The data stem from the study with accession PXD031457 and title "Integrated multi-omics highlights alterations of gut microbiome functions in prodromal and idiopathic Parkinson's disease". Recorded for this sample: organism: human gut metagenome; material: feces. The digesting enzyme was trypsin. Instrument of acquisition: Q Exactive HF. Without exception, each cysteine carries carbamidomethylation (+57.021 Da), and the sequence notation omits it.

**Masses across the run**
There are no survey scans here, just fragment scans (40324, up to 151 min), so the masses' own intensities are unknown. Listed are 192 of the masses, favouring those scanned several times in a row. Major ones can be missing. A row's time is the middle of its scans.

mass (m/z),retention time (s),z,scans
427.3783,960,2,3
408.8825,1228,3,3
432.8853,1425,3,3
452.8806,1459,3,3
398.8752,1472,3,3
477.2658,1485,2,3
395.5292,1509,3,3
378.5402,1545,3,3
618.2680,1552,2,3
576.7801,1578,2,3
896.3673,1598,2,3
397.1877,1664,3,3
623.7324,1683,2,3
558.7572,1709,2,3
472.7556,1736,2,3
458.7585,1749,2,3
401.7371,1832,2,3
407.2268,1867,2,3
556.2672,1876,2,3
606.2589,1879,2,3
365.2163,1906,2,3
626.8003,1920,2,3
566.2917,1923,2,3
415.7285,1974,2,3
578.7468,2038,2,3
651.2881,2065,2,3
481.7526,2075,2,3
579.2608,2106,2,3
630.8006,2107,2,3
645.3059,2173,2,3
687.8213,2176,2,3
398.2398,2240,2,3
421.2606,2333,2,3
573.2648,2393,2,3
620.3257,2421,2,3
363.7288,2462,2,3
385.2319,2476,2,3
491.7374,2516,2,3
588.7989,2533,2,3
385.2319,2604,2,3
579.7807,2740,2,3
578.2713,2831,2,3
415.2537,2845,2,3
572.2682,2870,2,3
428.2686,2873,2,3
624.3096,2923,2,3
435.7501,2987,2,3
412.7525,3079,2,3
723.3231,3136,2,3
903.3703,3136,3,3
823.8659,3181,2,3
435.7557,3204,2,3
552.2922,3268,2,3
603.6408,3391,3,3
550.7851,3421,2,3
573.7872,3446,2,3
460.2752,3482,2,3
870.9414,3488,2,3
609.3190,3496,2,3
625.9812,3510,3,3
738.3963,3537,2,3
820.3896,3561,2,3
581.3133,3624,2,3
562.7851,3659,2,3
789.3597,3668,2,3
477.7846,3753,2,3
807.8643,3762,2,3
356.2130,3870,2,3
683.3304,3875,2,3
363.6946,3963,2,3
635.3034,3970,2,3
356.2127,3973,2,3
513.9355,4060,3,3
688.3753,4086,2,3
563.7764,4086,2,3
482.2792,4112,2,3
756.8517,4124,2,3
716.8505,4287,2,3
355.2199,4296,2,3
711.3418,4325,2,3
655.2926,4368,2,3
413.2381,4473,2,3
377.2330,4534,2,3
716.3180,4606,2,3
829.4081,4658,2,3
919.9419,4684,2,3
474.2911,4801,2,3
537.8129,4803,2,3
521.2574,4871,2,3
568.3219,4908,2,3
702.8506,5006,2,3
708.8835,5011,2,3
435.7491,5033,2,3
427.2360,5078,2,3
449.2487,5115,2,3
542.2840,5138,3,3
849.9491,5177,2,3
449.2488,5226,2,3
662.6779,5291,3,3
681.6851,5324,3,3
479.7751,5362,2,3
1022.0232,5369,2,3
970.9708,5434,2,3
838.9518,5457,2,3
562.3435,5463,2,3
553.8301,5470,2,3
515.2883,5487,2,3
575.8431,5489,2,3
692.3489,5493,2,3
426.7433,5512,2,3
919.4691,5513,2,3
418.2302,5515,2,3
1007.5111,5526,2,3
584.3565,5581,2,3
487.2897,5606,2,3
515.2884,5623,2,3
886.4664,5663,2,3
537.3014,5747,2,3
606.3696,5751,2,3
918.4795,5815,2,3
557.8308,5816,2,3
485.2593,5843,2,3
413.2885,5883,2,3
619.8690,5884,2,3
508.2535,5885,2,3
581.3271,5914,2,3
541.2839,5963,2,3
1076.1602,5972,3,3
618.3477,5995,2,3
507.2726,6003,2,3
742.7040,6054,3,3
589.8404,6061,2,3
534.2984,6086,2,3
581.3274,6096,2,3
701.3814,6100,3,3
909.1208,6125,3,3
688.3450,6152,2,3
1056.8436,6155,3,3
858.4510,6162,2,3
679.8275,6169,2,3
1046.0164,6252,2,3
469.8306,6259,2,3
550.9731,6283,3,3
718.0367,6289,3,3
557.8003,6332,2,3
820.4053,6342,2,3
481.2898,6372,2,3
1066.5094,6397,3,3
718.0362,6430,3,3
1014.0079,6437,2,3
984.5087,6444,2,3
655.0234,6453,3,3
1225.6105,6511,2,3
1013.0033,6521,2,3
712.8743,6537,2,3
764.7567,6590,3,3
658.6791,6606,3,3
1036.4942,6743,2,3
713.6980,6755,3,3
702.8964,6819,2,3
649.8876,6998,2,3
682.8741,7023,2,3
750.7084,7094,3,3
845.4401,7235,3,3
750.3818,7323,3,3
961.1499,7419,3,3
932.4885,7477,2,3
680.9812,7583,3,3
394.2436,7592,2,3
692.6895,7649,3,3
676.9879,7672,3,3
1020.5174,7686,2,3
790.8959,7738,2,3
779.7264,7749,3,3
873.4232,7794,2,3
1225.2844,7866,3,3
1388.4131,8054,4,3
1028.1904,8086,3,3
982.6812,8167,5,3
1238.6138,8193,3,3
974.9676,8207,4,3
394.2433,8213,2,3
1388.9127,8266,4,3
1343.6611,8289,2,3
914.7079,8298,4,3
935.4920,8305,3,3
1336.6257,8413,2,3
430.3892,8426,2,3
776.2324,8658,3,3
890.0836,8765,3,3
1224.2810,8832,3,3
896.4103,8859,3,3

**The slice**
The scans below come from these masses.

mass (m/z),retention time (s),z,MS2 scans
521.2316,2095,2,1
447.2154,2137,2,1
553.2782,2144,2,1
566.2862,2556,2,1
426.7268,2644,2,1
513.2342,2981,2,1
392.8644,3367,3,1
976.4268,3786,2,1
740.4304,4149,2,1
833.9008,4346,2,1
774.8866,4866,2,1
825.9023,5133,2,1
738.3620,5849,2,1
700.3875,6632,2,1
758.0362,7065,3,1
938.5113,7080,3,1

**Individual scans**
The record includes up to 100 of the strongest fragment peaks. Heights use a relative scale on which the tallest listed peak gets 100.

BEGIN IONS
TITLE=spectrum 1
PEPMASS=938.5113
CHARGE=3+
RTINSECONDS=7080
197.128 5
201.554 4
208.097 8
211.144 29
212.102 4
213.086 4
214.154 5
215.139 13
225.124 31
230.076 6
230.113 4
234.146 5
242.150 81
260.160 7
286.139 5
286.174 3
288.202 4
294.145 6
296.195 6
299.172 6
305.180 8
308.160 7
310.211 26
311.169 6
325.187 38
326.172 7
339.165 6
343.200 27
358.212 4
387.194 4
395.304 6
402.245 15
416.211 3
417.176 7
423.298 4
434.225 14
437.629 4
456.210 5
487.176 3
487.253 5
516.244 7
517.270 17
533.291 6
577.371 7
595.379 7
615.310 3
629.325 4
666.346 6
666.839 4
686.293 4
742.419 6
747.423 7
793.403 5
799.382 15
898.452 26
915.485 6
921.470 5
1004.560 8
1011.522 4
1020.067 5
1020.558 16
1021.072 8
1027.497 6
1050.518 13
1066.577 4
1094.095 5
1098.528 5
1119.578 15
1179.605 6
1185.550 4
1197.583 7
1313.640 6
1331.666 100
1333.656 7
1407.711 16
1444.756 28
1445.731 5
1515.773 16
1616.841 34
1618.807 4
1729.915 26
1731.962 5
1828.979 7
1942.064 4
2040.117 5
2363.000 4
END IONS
Labelled peaks: 197.13 (internal TL-H2O) | 211.14 (internal PI) | 212.10 (internal QT-H2O) | 213.09 (internal PD) | 214.15 (a2) | 215.14 (internal TL) | 225.12 (b2-NH3) | 230.11 (internal QT) | 234.15 (y2) | 242.15 (b2) | 286.14 (internal LGD) | 286.17 (internal LTA) | 305.18 (y3) | 310.21 (internal PIV) | 325.19 (b3-H2O) | 326.17 (b3-NH3) | 343.20 (b3) | 358.21 (internal FPI) | 416.21 (y4-H2O) | 417.18 (internal GDFP) | 423.30 (internal PIVL) | 434.23 (y4) | 456.21 (internal PDDK) | 533.29 (y5) | 595.38 (internal PIVLTA) | 666.35 (y12 2+) | 666.84 (y12 2+ iso1) | 686.29 (internal PDDKET) | 747.42 (y7) | 1004.56 (y9) | 1020.07 (y19 2+) | 1066.58 (b10-H2O) | 1119.58 (y10) | 1179.61 (y22 2+) | 1313.64 (y12-H2O) | 1331.67 (y12) | 1444.76 (y13) | 1515.77 (y14) | 1616.84 (y15) | 1729.92 (y16) | 1828.98 (y17) | 1942.06 (y18)
Peptide: LQTLGDFPIVLTALPDDKETLVEASK
Conf.: confident, 99%

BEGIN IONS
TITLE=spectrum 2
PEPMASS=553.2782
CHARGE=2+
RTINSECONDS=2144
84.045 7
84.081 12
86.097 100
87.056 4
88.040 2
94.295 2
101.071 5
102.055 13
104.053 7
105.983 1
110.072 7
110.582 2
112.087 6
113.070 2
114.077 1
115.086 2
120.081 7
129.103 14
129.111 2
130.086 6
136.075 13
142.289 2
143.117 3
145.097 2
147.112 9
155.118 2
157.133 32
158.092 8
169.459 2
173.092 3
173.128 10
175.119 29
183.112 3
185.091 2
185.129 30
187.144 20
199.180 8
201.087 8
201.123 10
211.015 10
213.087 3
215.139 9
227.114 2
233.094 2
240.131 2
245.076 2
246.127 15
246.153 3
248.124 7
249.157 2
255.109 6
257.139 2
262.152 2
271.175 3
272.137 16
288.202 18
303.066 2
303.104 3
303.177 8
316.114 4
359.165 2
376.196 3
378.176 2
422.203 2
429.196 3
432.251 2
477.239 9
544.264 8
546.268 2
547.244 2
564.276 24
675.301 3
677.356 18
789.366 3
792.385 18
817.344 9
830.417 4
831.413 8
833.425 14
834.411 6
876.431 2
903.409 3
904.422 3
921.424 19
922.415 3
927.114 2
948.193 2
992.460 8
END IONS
Labelled peaks: 84.05 (imm E-H2O) | 86.10 (imm L/I) | 87.06 (imm N) | 88.04 (imm D) | 102.06 (imm E) | 112.09 (imm R-NH3) | 129.11 (imm R) | 157.13 (a2) | 158.09 (y1-NH3) | 173.09 (internal AE-CO) | 173.13 (internal LS-CO) | 175.12 (y1) | 183.11 (internal LS-H2O) | 185.13 (b2) | 201.09 (internal AE) | 201.12 (internal LS) | 245.08 (internal ED) | 262.15 (y2) | 316.11 (internal AED) | 359.17 (y3-NH3) | 376.20 (y3) | 429.20 (b4) | 477.24 (y4) | 544.26 (prec-H2O 2+) | 546.27 (y5-H2O) | 547.24 (y5-NH3) | 564.28 (y5) | 677.36 (y6) | 792.39 (y7) | 903.41 (y8-H2O) | 921.42 (y8) | 922.42 (y8 iso1) | 992.46 (y9)
Peptide: LAEDLSTNSR
Conf.: confident, 99%

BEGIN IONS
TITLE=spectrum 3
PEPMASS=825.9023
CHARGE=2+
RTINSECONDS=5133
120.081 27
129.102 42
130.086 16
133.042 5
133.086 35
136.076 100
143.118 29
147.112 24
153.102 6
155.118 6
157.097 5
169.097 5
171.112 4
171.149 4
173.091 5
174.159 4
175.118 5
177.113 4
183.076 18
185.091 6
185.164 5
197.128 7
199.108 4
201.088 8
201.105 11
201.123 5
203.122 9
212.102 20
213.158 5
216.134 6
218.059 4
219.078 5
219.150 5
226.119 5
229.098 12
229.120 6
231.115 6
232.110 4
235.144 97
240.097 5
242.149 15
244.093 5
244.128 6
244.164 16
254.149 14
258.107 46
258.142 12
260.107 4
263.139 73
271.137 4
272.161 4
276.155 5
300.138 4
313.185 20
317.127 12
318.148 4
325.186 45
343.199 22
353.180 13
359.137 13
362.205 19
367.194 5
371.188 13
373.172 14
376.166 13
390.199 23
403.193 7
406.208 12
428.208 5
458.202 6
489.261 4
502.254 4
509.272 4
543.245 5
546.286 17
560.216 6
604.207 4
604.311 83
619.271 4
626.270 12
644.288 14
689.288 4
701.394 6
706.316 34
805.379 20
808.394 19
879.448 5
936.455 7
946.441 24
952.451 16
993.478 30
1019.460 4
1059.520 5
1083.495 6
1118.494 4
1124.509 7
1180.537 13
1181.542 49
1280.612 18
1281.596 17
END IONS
Labelled peaks: 120.08 (imm F) | 129.10 (y1-H2O) | 130.09 (y1-NH3) | 133.04 (imm C(cam)) | 147.11 (y1) | 173.09 (a2) | 183.08 (b2-H2O) | 201.09 (b2) | 240.10 (b3-H2O) | 242.15 (internal AGI) | 258.11 (b3) | 317.13 (internal MGGA) | 343.20 (a4) | 353.18 (b4-H2O) | 359.14 (internal PTC) | 371.19 (b4) | 403.19 (internal GFPT) | 406.21 (y3) | 458.20 (internal PTCV) | 509.27 (b6-H2O) | 604.31 (y5) | 808.39 (y7) | 879.45 (y8) | 936.46 (y9) | 993.48 (y10) | 1124.51 (y11) | 1181.54 (y12) | 1280.61 (y13) | 1281.60 (y13 iso1)
Peptide: EAGIVGMGGAGFPTCVK
Conf.: confident, 99%

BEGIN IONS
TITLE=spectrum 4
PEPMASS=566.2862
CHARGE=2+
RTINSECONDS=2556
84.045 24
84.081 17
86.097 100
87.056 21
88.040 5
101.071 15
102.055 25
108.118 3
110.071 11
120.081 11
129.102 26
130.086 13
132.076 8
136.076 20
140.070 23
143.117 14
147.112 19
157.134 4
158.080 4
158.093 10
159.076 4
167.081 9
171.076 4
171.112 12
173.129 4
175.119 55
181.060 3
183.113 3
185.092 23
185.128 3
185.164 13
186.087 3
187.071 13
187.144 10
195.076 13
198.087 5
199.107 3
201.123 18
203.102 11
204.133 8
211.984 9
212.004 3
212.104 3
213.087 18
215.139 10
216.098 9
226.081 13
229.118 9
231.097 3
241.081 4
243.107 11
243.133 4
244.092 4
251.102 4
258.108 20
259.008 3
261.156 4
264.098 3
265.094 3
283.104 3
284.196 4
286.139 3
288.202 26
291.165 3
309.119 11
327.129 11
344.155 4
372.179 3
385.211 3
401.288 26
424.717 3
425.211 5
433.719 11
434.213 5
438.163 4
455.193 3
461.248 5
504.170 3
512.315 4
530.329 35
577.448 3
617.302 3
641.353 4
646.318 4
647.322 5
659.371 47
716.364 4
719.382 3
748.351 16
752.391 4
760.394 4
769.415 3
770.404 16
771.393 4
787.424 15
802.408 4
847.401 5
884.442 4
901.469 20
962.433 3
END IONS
Labelled peaks: 84.05 (imm E-H2O) | 86.10 (imm L/I) | 87.06 (imm N) | 101.07 (imm Q) | 102.06 (a1) | 158.09 (y1-NH3) | 175.12 (y1) | 198.09 (internal TN-H2O) | 203.10 (a2) | 213.09 (b2-H2O) | 215.14 (internal EL-CO) | 216.10 (internal TN) | 231.10 (b2) | 243.11 (internal NQ) | 243.13 (internal EL) | 258.11 (internal QE) | 288.20 (y2) | 327.13 (b3-H2O) | 344.16 (internal TNQ) | 372.18 (internal EEL) | 385.21 (y6-H2O 2+) | 401.29 (y3) | 455.19 (b4-H2O) | 512.32 (y4-H2O) | 530.33 (y4) | 659.37 (y5) | 769.42 (y6-H2O) | 770.40 (y6-NH3) | 787.42 (y6) | 884.44 (y7-NH3) | 901.47 (y7)
Peptide: ETNQEELLR
Conf.: confident, 98%

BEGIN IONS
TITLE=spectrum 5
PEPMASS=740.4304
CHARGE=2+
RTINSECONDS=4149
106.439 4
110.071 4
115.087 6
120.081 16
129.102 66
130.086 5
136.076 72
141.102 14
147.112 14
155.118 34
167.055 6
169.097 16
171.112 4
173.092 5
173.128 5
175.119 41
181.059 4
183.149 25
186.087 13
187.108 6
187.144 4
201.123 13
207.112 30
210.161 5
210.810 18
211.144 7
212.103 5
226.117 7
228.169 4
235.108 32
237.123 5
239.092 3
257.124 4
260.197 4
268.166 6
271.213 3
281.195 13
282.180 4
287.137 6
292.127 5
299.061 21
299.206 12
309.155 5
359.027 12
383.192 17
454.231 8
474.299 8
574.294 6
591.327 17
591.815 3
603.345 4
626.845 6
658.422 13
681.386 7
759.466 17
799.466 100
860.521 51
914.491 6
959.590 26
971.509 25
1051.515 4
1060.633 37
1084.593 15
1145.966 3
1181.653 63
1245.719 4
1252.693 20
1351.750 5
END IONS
Labelled peaks: 175.12 (y1) | 210.16 (b2-H2O) | 211.14 (b2-NH3) | 228.17 (b2) | 268.17 (internal VAP) | 271.21 (a3) | 281.20 (b3-H2O) | 282.18 (b3-NH3) | 299.21 (b3) | 383.19 (internal PLGD) | 474.30 (y4) | 591.33 (y11 2+) | 603.35 (y5) | 626.85 (y12 2+) | 681.39 (b7) | 799.47 (y7) | 914.49 (y8) | 971.51 (y9) | 1084.59 (y10) | 1181.65 (y11) | 1252.69 (y12) | 1351.75 (y13)
Peptide: KVAPLGDPVEVTVR
Conf.: confident, 99%

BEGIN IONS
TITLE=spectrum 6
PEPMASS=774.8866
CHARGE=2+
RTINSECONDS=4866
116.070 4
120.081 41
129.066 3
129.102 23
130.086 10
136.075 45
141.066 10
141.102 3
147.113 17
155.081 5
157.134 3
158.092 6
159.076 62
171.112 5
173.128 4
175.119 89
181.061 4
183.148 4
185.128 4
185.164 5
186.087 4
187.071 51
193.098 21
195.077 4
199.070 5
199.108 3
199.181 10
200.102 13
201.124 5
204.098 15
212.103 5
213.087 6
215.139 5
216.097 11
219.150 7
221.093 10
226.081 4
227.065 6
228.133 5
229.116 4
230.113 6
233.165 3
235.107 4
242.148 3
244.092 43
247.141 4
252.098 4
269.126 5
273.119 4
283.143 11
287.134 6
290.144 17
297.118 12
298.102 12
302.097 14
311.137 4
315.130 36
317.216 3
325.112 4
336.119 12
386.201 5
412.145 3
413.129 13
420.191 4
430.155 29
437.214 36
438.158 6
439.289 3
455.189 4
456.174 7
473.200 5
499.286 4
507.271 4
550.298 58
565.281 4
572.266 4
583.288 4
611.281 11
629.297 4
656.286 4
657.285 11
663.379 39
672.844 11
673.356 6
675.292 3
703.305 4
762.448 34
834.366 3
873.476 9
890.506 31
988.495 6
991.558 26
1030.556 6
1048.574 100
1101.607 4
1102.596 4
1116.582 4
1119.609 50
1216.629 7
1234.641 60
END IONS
Labelled peaks: 120.08 (imm F) | 129.07 (internal AG) | 158.09 (y1-NH3) | 159.08 (a2) | 175.12 (y1) | 187.07 (b2) | 200.10 (internal AQ) | 212.10 (internal TQ-H2O) | 216.10 (internal QD-CO) | 228.13 (internal QV) | 230.11 (internal TQ) | 244.09 (internal QD) | 273.12 (y2-NH3) | 287.13 (a3) | 290.14 (y2) | 297.12 (b3-H2O) | 298.10 (b3-NH3) | 315.13 (b3) | 386.20 (internal GTQV) | 412.15 (b4-H2O) | 413.13 (b4-NH3) | 420.19 (y3-NH3) | 430.16 (b4) | 437.21 (y3) | 550.30 (y4) | 663.38 (y5) | 672.84 (y12-H2O 2+) | 673.36 (y12-H2O 2+ iso1) | 762.45 (y6) | 873.48 (y7-NH3) | 890.51 (y7) | 991.56 (y8) | 1030.56 (y9-H2O) | 1048.57 (y9) | 1101.61 (y10-H2O) | 1102.60 (y10-NH3) | 1119.61 (y10) | 1216.63 (y11-H2O) | 1234.64 (y11)
Peptide: DAQDAGTQVILFDR
Conf.: confident, 99%

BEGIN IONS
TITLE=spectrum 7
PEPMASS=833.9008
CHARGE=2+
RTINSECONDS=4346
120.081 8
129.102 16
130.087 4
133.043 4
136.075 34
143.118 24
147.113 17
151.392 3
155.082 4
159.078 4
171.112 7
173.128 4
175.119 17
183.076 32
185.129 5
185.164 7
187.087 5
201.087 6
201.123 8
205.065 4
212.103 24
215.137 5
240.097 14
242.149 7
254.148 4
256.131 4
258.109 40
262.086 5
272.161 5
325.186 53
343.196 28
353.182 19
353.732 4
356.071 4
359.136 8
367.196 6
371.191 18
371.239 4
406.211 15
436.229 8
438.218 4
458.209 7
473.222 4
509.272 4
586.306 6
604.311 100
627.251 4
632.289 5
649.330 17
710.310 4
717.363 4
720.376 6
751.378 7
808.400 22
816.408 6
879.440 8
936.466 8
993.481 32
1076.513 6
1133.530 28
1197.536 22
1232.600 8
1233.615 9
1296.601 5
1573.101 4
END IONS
Relative to scan 3, the neutral mass is about 16.00 Da heavier. Recurring here: that scan's b4, y1, y3, y5, y7, y8, y9 and y10. Moved by the same mass: that scan's y12 to 1197.54, y13 to 1296.60.
Labelled peaks: 120.08 (imm F) | 129.10 (y1-H2O) | 130.09 (y1-NH3) | 133.04 (imm C(cam)) | 143.12 (internal GI-CO) | 147.11 (y1) | 171.11 (internal GI) | 183.08 (b2-H2O) | 201.09 (b2) | 205.07 (internal GM(ox)) | 240.10 (b3-H2O) | 242.15 (internal AGI) | 258.11 (b3) | 262.09 (internal TC) | 343.20 (a4) | 353.18 (b4-H2O) | 359.14 (internal PTC) | 371.19 (b4) | 406.21 (y3) | 458.21 (internal PTCV) | 509.27 (b6-H2O) | 586.31 (y5-H2O) | 604.31 (y5) | 751.38 (y6) | 808.40 (y7) | 879.44 (y8) | 936.47 (y9) | 993.48 (y10) | 1076.51 (y11-CH4SO) | 1133.53 (y12-CH4SO) | 1197.54 (y12) | 1232.60 (y13-CH4SO) | 1233.62 (y13-CH4SO iso1) | 1296.60 (y13)
Peptide: EAGIVGM(ox)GGAGFPTCVK
Conf.: confident, 99%

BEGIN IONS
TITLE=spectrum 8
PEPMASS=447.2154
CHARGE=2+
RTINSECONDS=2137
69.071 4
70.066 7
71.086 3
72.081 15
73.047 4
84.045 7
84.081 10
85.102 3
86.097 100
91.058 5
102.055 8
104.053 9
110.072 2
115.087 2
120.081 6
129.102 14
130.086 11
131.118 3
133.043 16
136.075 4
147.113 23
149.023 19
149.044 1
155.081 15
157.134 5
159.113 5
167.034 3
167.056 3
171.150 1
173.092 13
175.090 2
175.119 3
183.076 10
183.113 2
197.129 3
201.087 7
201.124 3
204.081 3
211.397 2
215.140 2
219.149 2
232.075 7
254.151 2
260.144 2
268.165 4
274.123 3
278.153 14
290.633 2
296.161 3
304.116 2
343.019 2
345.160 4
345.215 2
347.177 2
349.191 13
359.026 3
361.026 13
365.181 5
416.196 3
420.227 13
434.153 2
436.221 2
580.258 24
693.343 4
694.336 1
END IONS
Labelled peaks: 84.05 (imm E-H2O) | 84.08 (imm K-NH3) | 86.10 (imm L/I) | 102.06 (a1) | 104.05 (imm M) | 129.10 (y1-H2O) | 130.09 (y1-NH3) | 133.04 (imm C(cam)) | 147.11 (y1) | 173.09 (a2) | 183.08 (b2-H2O) | 201.09 (b2) | 204.08 (internal CA-CO) | 232.08 (internal CA) | 260.14 (y2-H2O) | 274.12 (internal IC) | 278.15 (y2) | 290.63 (y5 2+) | 296.16 (b3-H2O) | 345.16 (internal AIC) | 347.18 (y6 2+) | 349.19 (y3) | 416.20 (internal AICA) | 420.23 (y4) | 434.15 (internal CAAM) | 580.26 (y5) | 693.34 (y6) | 694.34 (y6 iso1)
Peptide: EAICAAMK
Conf.: confident, 99%

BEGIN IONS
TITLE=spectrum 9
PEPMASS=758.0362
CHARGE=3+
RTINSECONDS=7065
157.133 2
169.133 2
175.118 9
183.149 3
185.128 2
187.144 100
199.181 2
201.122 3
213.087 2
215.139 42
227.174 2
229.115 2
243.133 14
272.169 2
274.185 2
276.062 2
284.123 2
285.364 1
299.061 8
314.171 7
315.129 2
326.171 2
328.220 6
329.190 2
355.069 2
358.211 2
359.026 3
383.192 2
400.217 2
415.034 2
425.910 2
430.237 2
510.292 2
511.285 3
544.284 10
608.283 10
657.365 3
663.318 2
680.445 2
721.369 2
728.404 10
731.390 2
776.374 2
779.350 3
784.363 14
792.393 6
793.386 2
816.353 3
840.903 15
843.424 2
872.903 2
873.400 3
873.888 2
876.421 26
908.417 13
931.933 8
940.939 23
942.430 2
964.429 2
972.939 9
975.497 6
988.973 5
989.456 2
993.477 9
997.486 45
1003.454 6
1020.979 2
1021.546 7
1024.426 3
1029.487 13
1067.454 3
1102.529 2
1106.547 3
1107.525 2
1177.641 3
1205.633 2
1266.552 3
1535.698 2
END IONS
Labelled peaks: 157.13 (internal AL-CO) | 175.12 (y1) | 185.13 (internal AL) | 187.14 (a2) | 199.18 (internal IL-CO) | 215.14 (b2) | 227.17 (internal IL) | 243.13 (internal LE) | 276.06 (internal CD) | 314.17 (internal LEA) | 328.22 (b3) | 329.19 (y3-CH4SO) | 400.22 (internal ALNT) | 430.24 (y4-CH4SO) | 510.29 (b5-H2O) | 544.28 (y5-CH4SO) | 608.28 (y5) | 657.37 (y6-CH4SO) | 721.37 (y6) | 728.40 (y7-CH4SO) | 784.36 (y14-CH4SO 2+) | 792.39 (y7) | 793.39 (y7 iso1) | 816.35 (y14 2+) | 840.90 (y15-CH4SO 2+) | 843.42 (y8-CH4SO) | 872.90 (y15 2+) | 873.40 (y15 2+ iso1) | 873.89 (y15 2+ iso2) | 876.42 (y16-CH4SO 2+) | 908.42 (y16 2+) | 940.94 (y17-CH4SO 2+) | 964.43 (y17-NH3 2+) | 972.94 (y17 2+) | 975.50 (b9-H2O) | 993.48 (b9) | 997.49 (y18-CH4SO 2+) | 1003.45 (y9-CH4SO) | 1020.98 (y18-NH3 2+) | 1029.49 (y18 2+) | 1067.45 (y9) | 1102.53 (y10-CH4SO) | 1106.55 (b10) | 1177.64 (a11) | 1205.63 (b11)
Peptide: TILEALNTDLVCDAINTAM(ox)R and a sodium ion in place of a proton (+21.982 Da), position not fixed by the fragments
Conf.: fairly confident, 90%

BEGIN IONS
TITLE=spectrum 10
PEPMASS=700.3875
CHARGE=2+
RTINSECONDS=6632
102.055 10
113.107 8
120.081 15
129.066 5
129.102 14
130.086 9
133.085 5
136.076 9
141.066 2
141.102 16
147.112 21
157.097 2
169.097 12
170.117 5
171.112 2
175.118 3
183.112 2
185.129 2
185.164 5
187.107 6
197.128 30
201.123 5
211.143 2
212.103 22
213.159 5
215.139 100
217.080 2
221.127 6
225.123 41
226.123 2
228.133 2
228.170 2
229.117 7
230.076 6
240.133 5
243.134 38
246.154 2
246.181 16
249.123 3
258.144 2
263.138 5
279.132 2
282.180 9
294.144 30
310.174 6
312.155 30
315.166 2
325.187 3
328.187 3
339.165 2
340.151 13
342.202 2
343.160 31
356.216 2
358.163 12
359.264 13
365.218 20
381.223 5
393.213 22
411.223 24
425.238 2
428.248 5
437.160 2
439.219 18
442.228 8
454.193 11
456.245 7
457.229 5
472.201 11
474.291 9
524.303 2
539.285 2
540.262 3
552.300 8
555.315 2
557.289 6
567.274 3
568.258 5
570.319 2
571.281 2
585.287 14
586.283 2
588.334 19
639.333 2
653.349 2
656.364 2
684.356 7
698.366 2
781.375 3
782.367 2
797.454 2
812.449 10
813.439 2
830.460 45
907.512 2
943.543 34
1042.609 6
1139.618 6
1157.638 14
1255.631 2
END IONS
Labelled peaks: 102.06 (a1) | 129.10 (y1-H2O) | 130.09 (y1-NH3) | 147.11 (y1) | 185.16 (internal VL-CO) | 201.12 (internal LS(fo)-CO) | 213.16 (internal VL) | 215.14 (a2) | 225.12 (b2-H2O) | 226.12 (b2-H2O iso1) | 228.13 (internal LN) | 228.17 (y2-H2O) | 229.12 (internal LS(fo)) | 230.08 (internal ND) | 243.13 (b2) | 246.18 (y2) | 310.17 (internal LS(fo)V-H2O) | 328.19 (internal LS(fo)V) | 340.15 (b3-H2O) | 342.20 (internal VLE) | 343.16 (internal LND) | 356.22 (internal LEL) | 358.16 (b3) | 359.26 (y3) | 439.22 (b4-H2O) | 442.23 (internal NDLV) | 456.25 (internal LNDL) | 457.23 (b4) | 472.20 (internal ELND) | 474.29 (y4) | 552.30 (b5-H2O) | 588.33 (y5) | 813.44 (y7-NH3) | 830.46 (y7) | 943.54 (y8) | 1042.61 (y9) | 1139.62 (y10-H2O) | 1157.64 (y10)
Peptide: ELS(fo)VLELNDLVK
Conf.: fairly confident, 90%

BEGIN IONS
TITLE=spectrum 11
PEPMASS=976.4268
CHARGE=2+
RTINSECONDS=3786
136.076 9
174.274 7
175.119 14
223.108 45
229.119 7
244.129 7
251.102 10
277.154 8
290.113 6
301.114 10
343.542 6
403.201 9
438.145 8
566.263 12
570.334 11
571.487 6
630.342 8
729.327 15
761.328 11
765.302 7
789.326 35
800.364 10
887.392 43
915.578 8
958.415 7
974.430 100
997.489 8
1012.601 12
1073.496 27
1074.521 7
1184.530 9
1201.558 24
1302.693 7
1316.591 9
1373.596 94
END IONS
Labelled peaks: 136.08 (imm Y) | 175.12 (y1) | 223.11 (a2) | 251.10 (b2) | 290.11 (b3-H2O) | 301.11 (internal GDQ) | 403.20 (y3) | 566.26 (y4) | 729.33 (y5) | 800.36 (y6) | 887.39 (y7) | 974.43 (y8) | 1073.50 (y9) | 1184.53 (y10-NH3) | 1201.56 (y10) | 1316.59 (y11) | 1373.60 (y12)
Peptide: SYGDGVGDQVSSAYYNNR
Conf.: confident, 99%

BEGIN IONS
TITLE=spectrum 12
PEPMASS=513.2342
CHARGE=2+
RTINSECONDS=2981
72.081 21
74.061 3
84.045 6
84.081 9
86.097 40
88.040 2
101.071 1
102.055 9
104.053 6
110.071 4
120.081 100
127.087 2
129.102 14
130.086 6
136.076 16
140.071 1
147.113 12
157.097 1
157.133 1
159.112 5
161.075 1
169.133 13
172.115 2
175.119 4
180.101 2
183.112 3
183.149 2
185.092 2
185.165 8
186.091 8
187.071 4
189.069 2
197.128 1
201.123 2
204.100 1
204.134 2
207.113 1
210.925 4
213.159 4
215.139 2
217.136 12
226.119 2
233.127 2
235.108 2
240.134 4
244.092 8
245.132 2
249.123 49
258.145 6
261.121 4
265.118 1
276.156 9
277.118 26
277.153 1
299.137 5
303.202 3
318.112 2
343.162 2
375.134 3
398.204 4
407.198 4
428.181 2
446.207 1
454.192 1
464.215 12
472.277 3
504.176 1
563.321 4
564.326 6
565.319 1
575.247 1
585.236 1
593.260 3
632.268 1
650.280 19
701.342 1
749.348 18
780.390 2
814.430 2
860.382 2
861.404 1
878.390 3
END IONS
Labelled peaks: 72.08 (imm V) | 84.05 (imm E-H2O) | 84.08 (imm K-NH3) | 102.06 (imm E) | 104.05 (imm M) | 120.08 (imm F) | 129.10 (y1-H2O) | 130.09 (y1-NH3) | 147.11 (y1) | 157.10 (internal VG) | 161.08 (internal GM-CO) | 187.07 (internal GE) | 189.07 (internal GM) | 244.09 (internal GEG) | 249.12 (a2) | 258.15 (y2-H2O) | 276.16 (y2) | 277.12 (b2) | 318.11 (internal EGM) | 343.16 (internal VGEG) | 375.13 (internal GEGM) | 407.20 (y3) | 446.21 (y4-H2O) | 464.22 (y4) | 575.25 (y5-H2O) | 593.26 (y5) | 632.27 (y6-H2O) | 650.28 (y6) | 749.35 (y7) | 860.38 (y8-H2O) | 878.39 (y8)
Peptide: FEVGEGMEK
Conf.: confident, 99%

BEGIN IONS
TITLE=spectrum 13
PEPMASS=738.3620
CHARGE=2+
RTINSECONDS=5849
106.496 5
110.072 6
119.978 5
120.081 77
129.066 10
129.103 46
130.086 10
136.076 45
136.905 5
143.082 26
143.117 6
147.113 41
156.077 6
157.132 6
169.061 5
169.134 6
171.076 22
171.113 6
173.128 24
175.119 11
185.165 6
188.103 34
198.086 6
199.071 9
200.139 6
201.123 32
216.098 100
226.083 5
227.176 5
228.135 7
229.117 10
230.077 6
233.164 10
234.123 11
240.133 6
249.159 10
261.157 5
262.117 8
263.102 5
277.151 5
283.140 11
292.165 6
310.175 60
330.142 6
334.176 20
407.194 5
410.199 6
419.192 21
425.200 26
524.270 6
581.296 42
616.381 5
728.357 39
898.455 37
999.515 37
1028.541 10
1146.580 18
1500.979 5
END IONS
Labelled peaks: 120.08 (imm F) | 129.10 (y1-H2O) | 130.09 (y1-NH3) | 136.08 (imm Y) | 143.12 (internal GL-CO) | 147.11 (y1) | 171.11 (internal GL) | 188.10 (a2) | 198.09 (b2-H2O) | 199.07 (b2-NH3) | 216.10 (b2) | 233.16 (internal LF-CO) | 234.12 (internal NF-CO) | 261.16 (internal LF) | 262.12 (internal NF) | 292.17 (y2-H2O) | 310.18 (y2) | 330.14 (b3) | 407.19 (y3-H2O) | 419.19 (internal FGVD) | 425.20 (y3) | 524.27 (y4) | 581.30 (y5) | 728.36 (y6) | 898.46 (y8) | 999.52 (y9) | 1146.58 (y10)
Peptide: NTNFTGLFGVDYK
Conf.: confident, 99%

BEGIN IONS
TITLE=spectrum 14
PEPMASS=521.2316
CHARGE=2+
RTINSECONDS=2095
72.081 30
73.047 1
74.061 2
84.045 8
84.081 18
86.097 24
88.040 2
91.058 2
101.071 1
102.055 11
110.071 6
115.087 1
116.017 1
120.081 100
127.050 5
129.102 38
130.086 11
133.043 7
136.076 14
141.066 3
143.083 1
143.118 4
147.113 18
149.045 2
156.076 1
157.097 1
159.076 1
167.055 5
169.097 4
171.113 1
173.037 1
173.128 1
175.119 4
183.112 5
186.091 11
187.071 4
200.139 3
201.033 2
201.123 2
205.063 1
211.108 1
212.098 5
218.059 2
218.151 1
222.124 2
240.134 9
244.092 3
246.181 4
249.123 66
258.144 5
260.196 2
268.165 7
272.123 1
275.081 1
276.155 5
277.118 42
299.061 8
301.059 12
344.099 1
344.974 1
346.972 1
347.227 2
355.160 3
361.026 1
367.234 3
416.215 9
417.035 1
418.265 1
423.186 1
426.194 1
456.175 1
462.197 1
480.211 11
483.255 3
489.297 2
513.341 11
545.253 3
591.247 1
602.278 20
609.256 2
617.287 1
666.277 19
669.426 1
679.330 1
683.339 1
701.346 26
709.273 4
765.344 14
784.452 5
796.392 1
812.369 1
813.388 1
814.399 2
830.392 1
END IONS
Compared with scan 12, the neutral mass is about 15.99 Da heavier. The peaks in common include that scan's b2, y1 and y2. Shifted by that mass: scan 12's y3 to 423.19, y4 to 480.21, y5 to 609.26, y6 to 666.28, y7 to 765.34.
Labelled peaks: 72.08 (imm V) | 84.05 (imm E-H2O) | 84.08 (imm K-NH3) | 102.06 (imm E) | 120.08 (imm F) | 129.10 (y1-H2O) | 130.09 (y1-NH3) | 147.11 (y1) | 157.10 (internal VG) | 159.08 (internal GE-CO) | 187.07 (internal GE) | 205.06 (internal GM(ox)) | 244.09 (internal GEG) | 249.12 (a2) | 258.14 (y2-H2O) | 276.16 (y2) | 277.12 (b2) | 416.22 (y4-CH4SO) | 423.19 (y3) | 462.20 (y4-H2O) | 480.21 (y4) | 545.25 (y5-CH4SO) | 591.25 (y5-H2O) | 602.28 (y6-CH4SO) | 609.26 (y5) | 666.28 (y6) | 701.35 (y7-CH4SO) | 765.34 (y7) | 830.39 (y8-CH4SO)
Peptide: FEVGEGM(ox)EK
Conf.: confident, 99%

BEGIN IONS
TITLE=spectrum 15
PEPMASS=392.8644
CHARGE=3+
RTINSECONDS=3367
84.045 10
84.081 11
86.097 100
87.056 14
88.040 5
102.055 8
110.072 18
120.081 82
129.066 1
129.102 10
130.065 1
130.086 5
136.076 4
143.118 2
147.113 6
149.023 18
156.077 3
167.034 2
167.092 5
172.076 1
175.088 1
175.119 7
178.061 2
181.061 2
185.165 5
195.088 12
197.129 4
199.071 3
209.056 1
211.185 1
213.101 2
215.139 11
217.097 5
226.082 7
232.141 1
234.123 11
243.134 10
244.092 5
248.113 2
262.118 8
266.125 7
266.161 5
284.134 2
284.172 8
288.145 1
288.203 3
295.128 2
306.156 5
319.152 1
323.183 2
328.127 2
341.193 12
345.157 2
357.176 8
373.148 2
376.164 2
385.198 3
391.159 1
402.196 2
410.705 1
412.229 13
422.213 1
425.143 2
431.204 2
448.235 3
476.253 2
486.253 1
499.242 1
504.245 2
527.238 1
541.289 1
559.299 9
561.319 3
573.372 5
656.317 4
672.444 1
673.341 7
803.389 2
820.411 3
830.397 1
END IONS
Labelled peaks: 84.05 (imm E-H2O) | 84.08 (imm K-NH3) | 86.10 (imm L/I) | 87.06 (imm N) | 102.06 (imm E) | 110.07 (imm H) | 120.08 (imm F) | 129.07 (internal AG) | 129.10 (y1-H2O) | 130.09 (y1-NH3) | 147.11 (y1) | 167.09 (internal GH-CO) | 195.09 (internal GH) | 215.14 (a2) | 226.08 (internal EN-H2O) | 234.12 (internal NF-CO) | 243.13 (b2) | 244.09 (internal EN) | 262.12 (internal NF) | 266.13 (internal AGH) | 266.16 (y2-H2O) | 284.17 (y2) | 323.18 (y3-H2O) | 341.19 (y3) | 357.18 (b3) | 373.15 (internal ENF-H2O) | 376.16 (internal NFN) | 391.16 (internal ENF) | 402.20 (y7-NH3 2+) | 410.71 (y7 2+) | 412.23 (y4) | 476.25 (a4) | 504.25 (b4) | 559.30 (y5) | 656.32 (y6-NH3) | 673.34 (y6) | 803.39 (y7-NH3) | 820.41 (y7)
Peptide: IENFNFAGHK
Conf.: confident, 99%

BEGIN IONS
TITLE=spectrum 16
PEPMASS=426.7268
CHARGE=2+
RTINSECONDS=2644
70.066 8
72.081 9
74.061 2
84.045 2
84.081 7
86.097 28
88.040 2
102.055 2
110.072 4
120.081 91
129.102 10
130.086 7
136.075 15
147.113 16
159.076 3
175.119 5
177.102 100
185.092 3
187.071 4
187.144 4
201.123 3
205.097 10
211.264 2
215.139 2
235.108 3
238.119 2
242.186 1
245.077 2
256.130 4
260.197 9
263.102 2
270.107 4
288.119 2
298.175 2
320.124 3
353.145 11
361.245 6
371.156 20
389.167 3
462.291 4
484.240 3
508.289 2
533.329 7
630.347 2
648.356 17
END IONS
Labelled peaks: 74.06 (imm T) | 84.08 (imm K-NH3) | 86.10 (imm L/I) | 88.04 (imm D) | 120.08 (imm F) | 129.10 (y1-H2O) | 130.09 (y1-NH3) | 147.11 (y1) | 159.08 (internal DA-CO) | 177.10 (a2) | 187.07 (internal DA) | 187.14 (internal TI-CO) | 205.10 (b2) | 215.14 (internal TI) | 235.11 (internal FD-CO) | 242.19 (y2-H2O) | 260.20 (y2) | 263.10 (internal FD) | 270.11 (internal DAT-H2O) | 288.12 (internal DAT) | 320.12 (b3) | 361.25 (y3) | 389.17 (internal DATT) | 462.29 (y4) | 533.33 (y5) | 630.35 (y6-H2O) | 648.36 (y6)
Peptide: GFDATTIK
Conf.: confident, 99%

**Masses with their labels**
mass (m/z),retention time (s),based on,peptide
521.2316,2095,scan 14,FEVGEGM(ox)EK
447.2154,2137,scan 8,EAICAAMK
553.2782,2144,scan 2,LAEDLSTNSR
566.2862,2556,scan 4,ETNQEELLR
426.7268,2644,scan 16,GFDATTIK
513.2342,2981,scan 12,FEVGEGMEK
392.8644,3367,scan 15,IENFNFAGHK
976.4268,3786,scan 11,SYGDGVGDQVSSAYYNNR
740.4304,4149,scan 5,KVAPLGDPVEVTVR
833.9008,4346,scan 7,EAGIVGM(ox)GGAGFPTCVK
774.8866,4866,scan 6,DAQDAGTQVILFDR
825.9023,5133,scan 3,EAGIVGMGGAGFPTCVK
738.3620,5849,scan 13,NTNFTGLFGVDYK
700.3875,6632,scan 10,ELS(fo)VLELNDLVK
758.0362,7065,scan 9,TILEALNTDLVCDAINTAM(ox)R with a sodium ion in place of a proton (+21.982 Da); the site is not settled
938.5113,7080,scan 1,LQTLGDFPIVLTALPDDKETLVEASK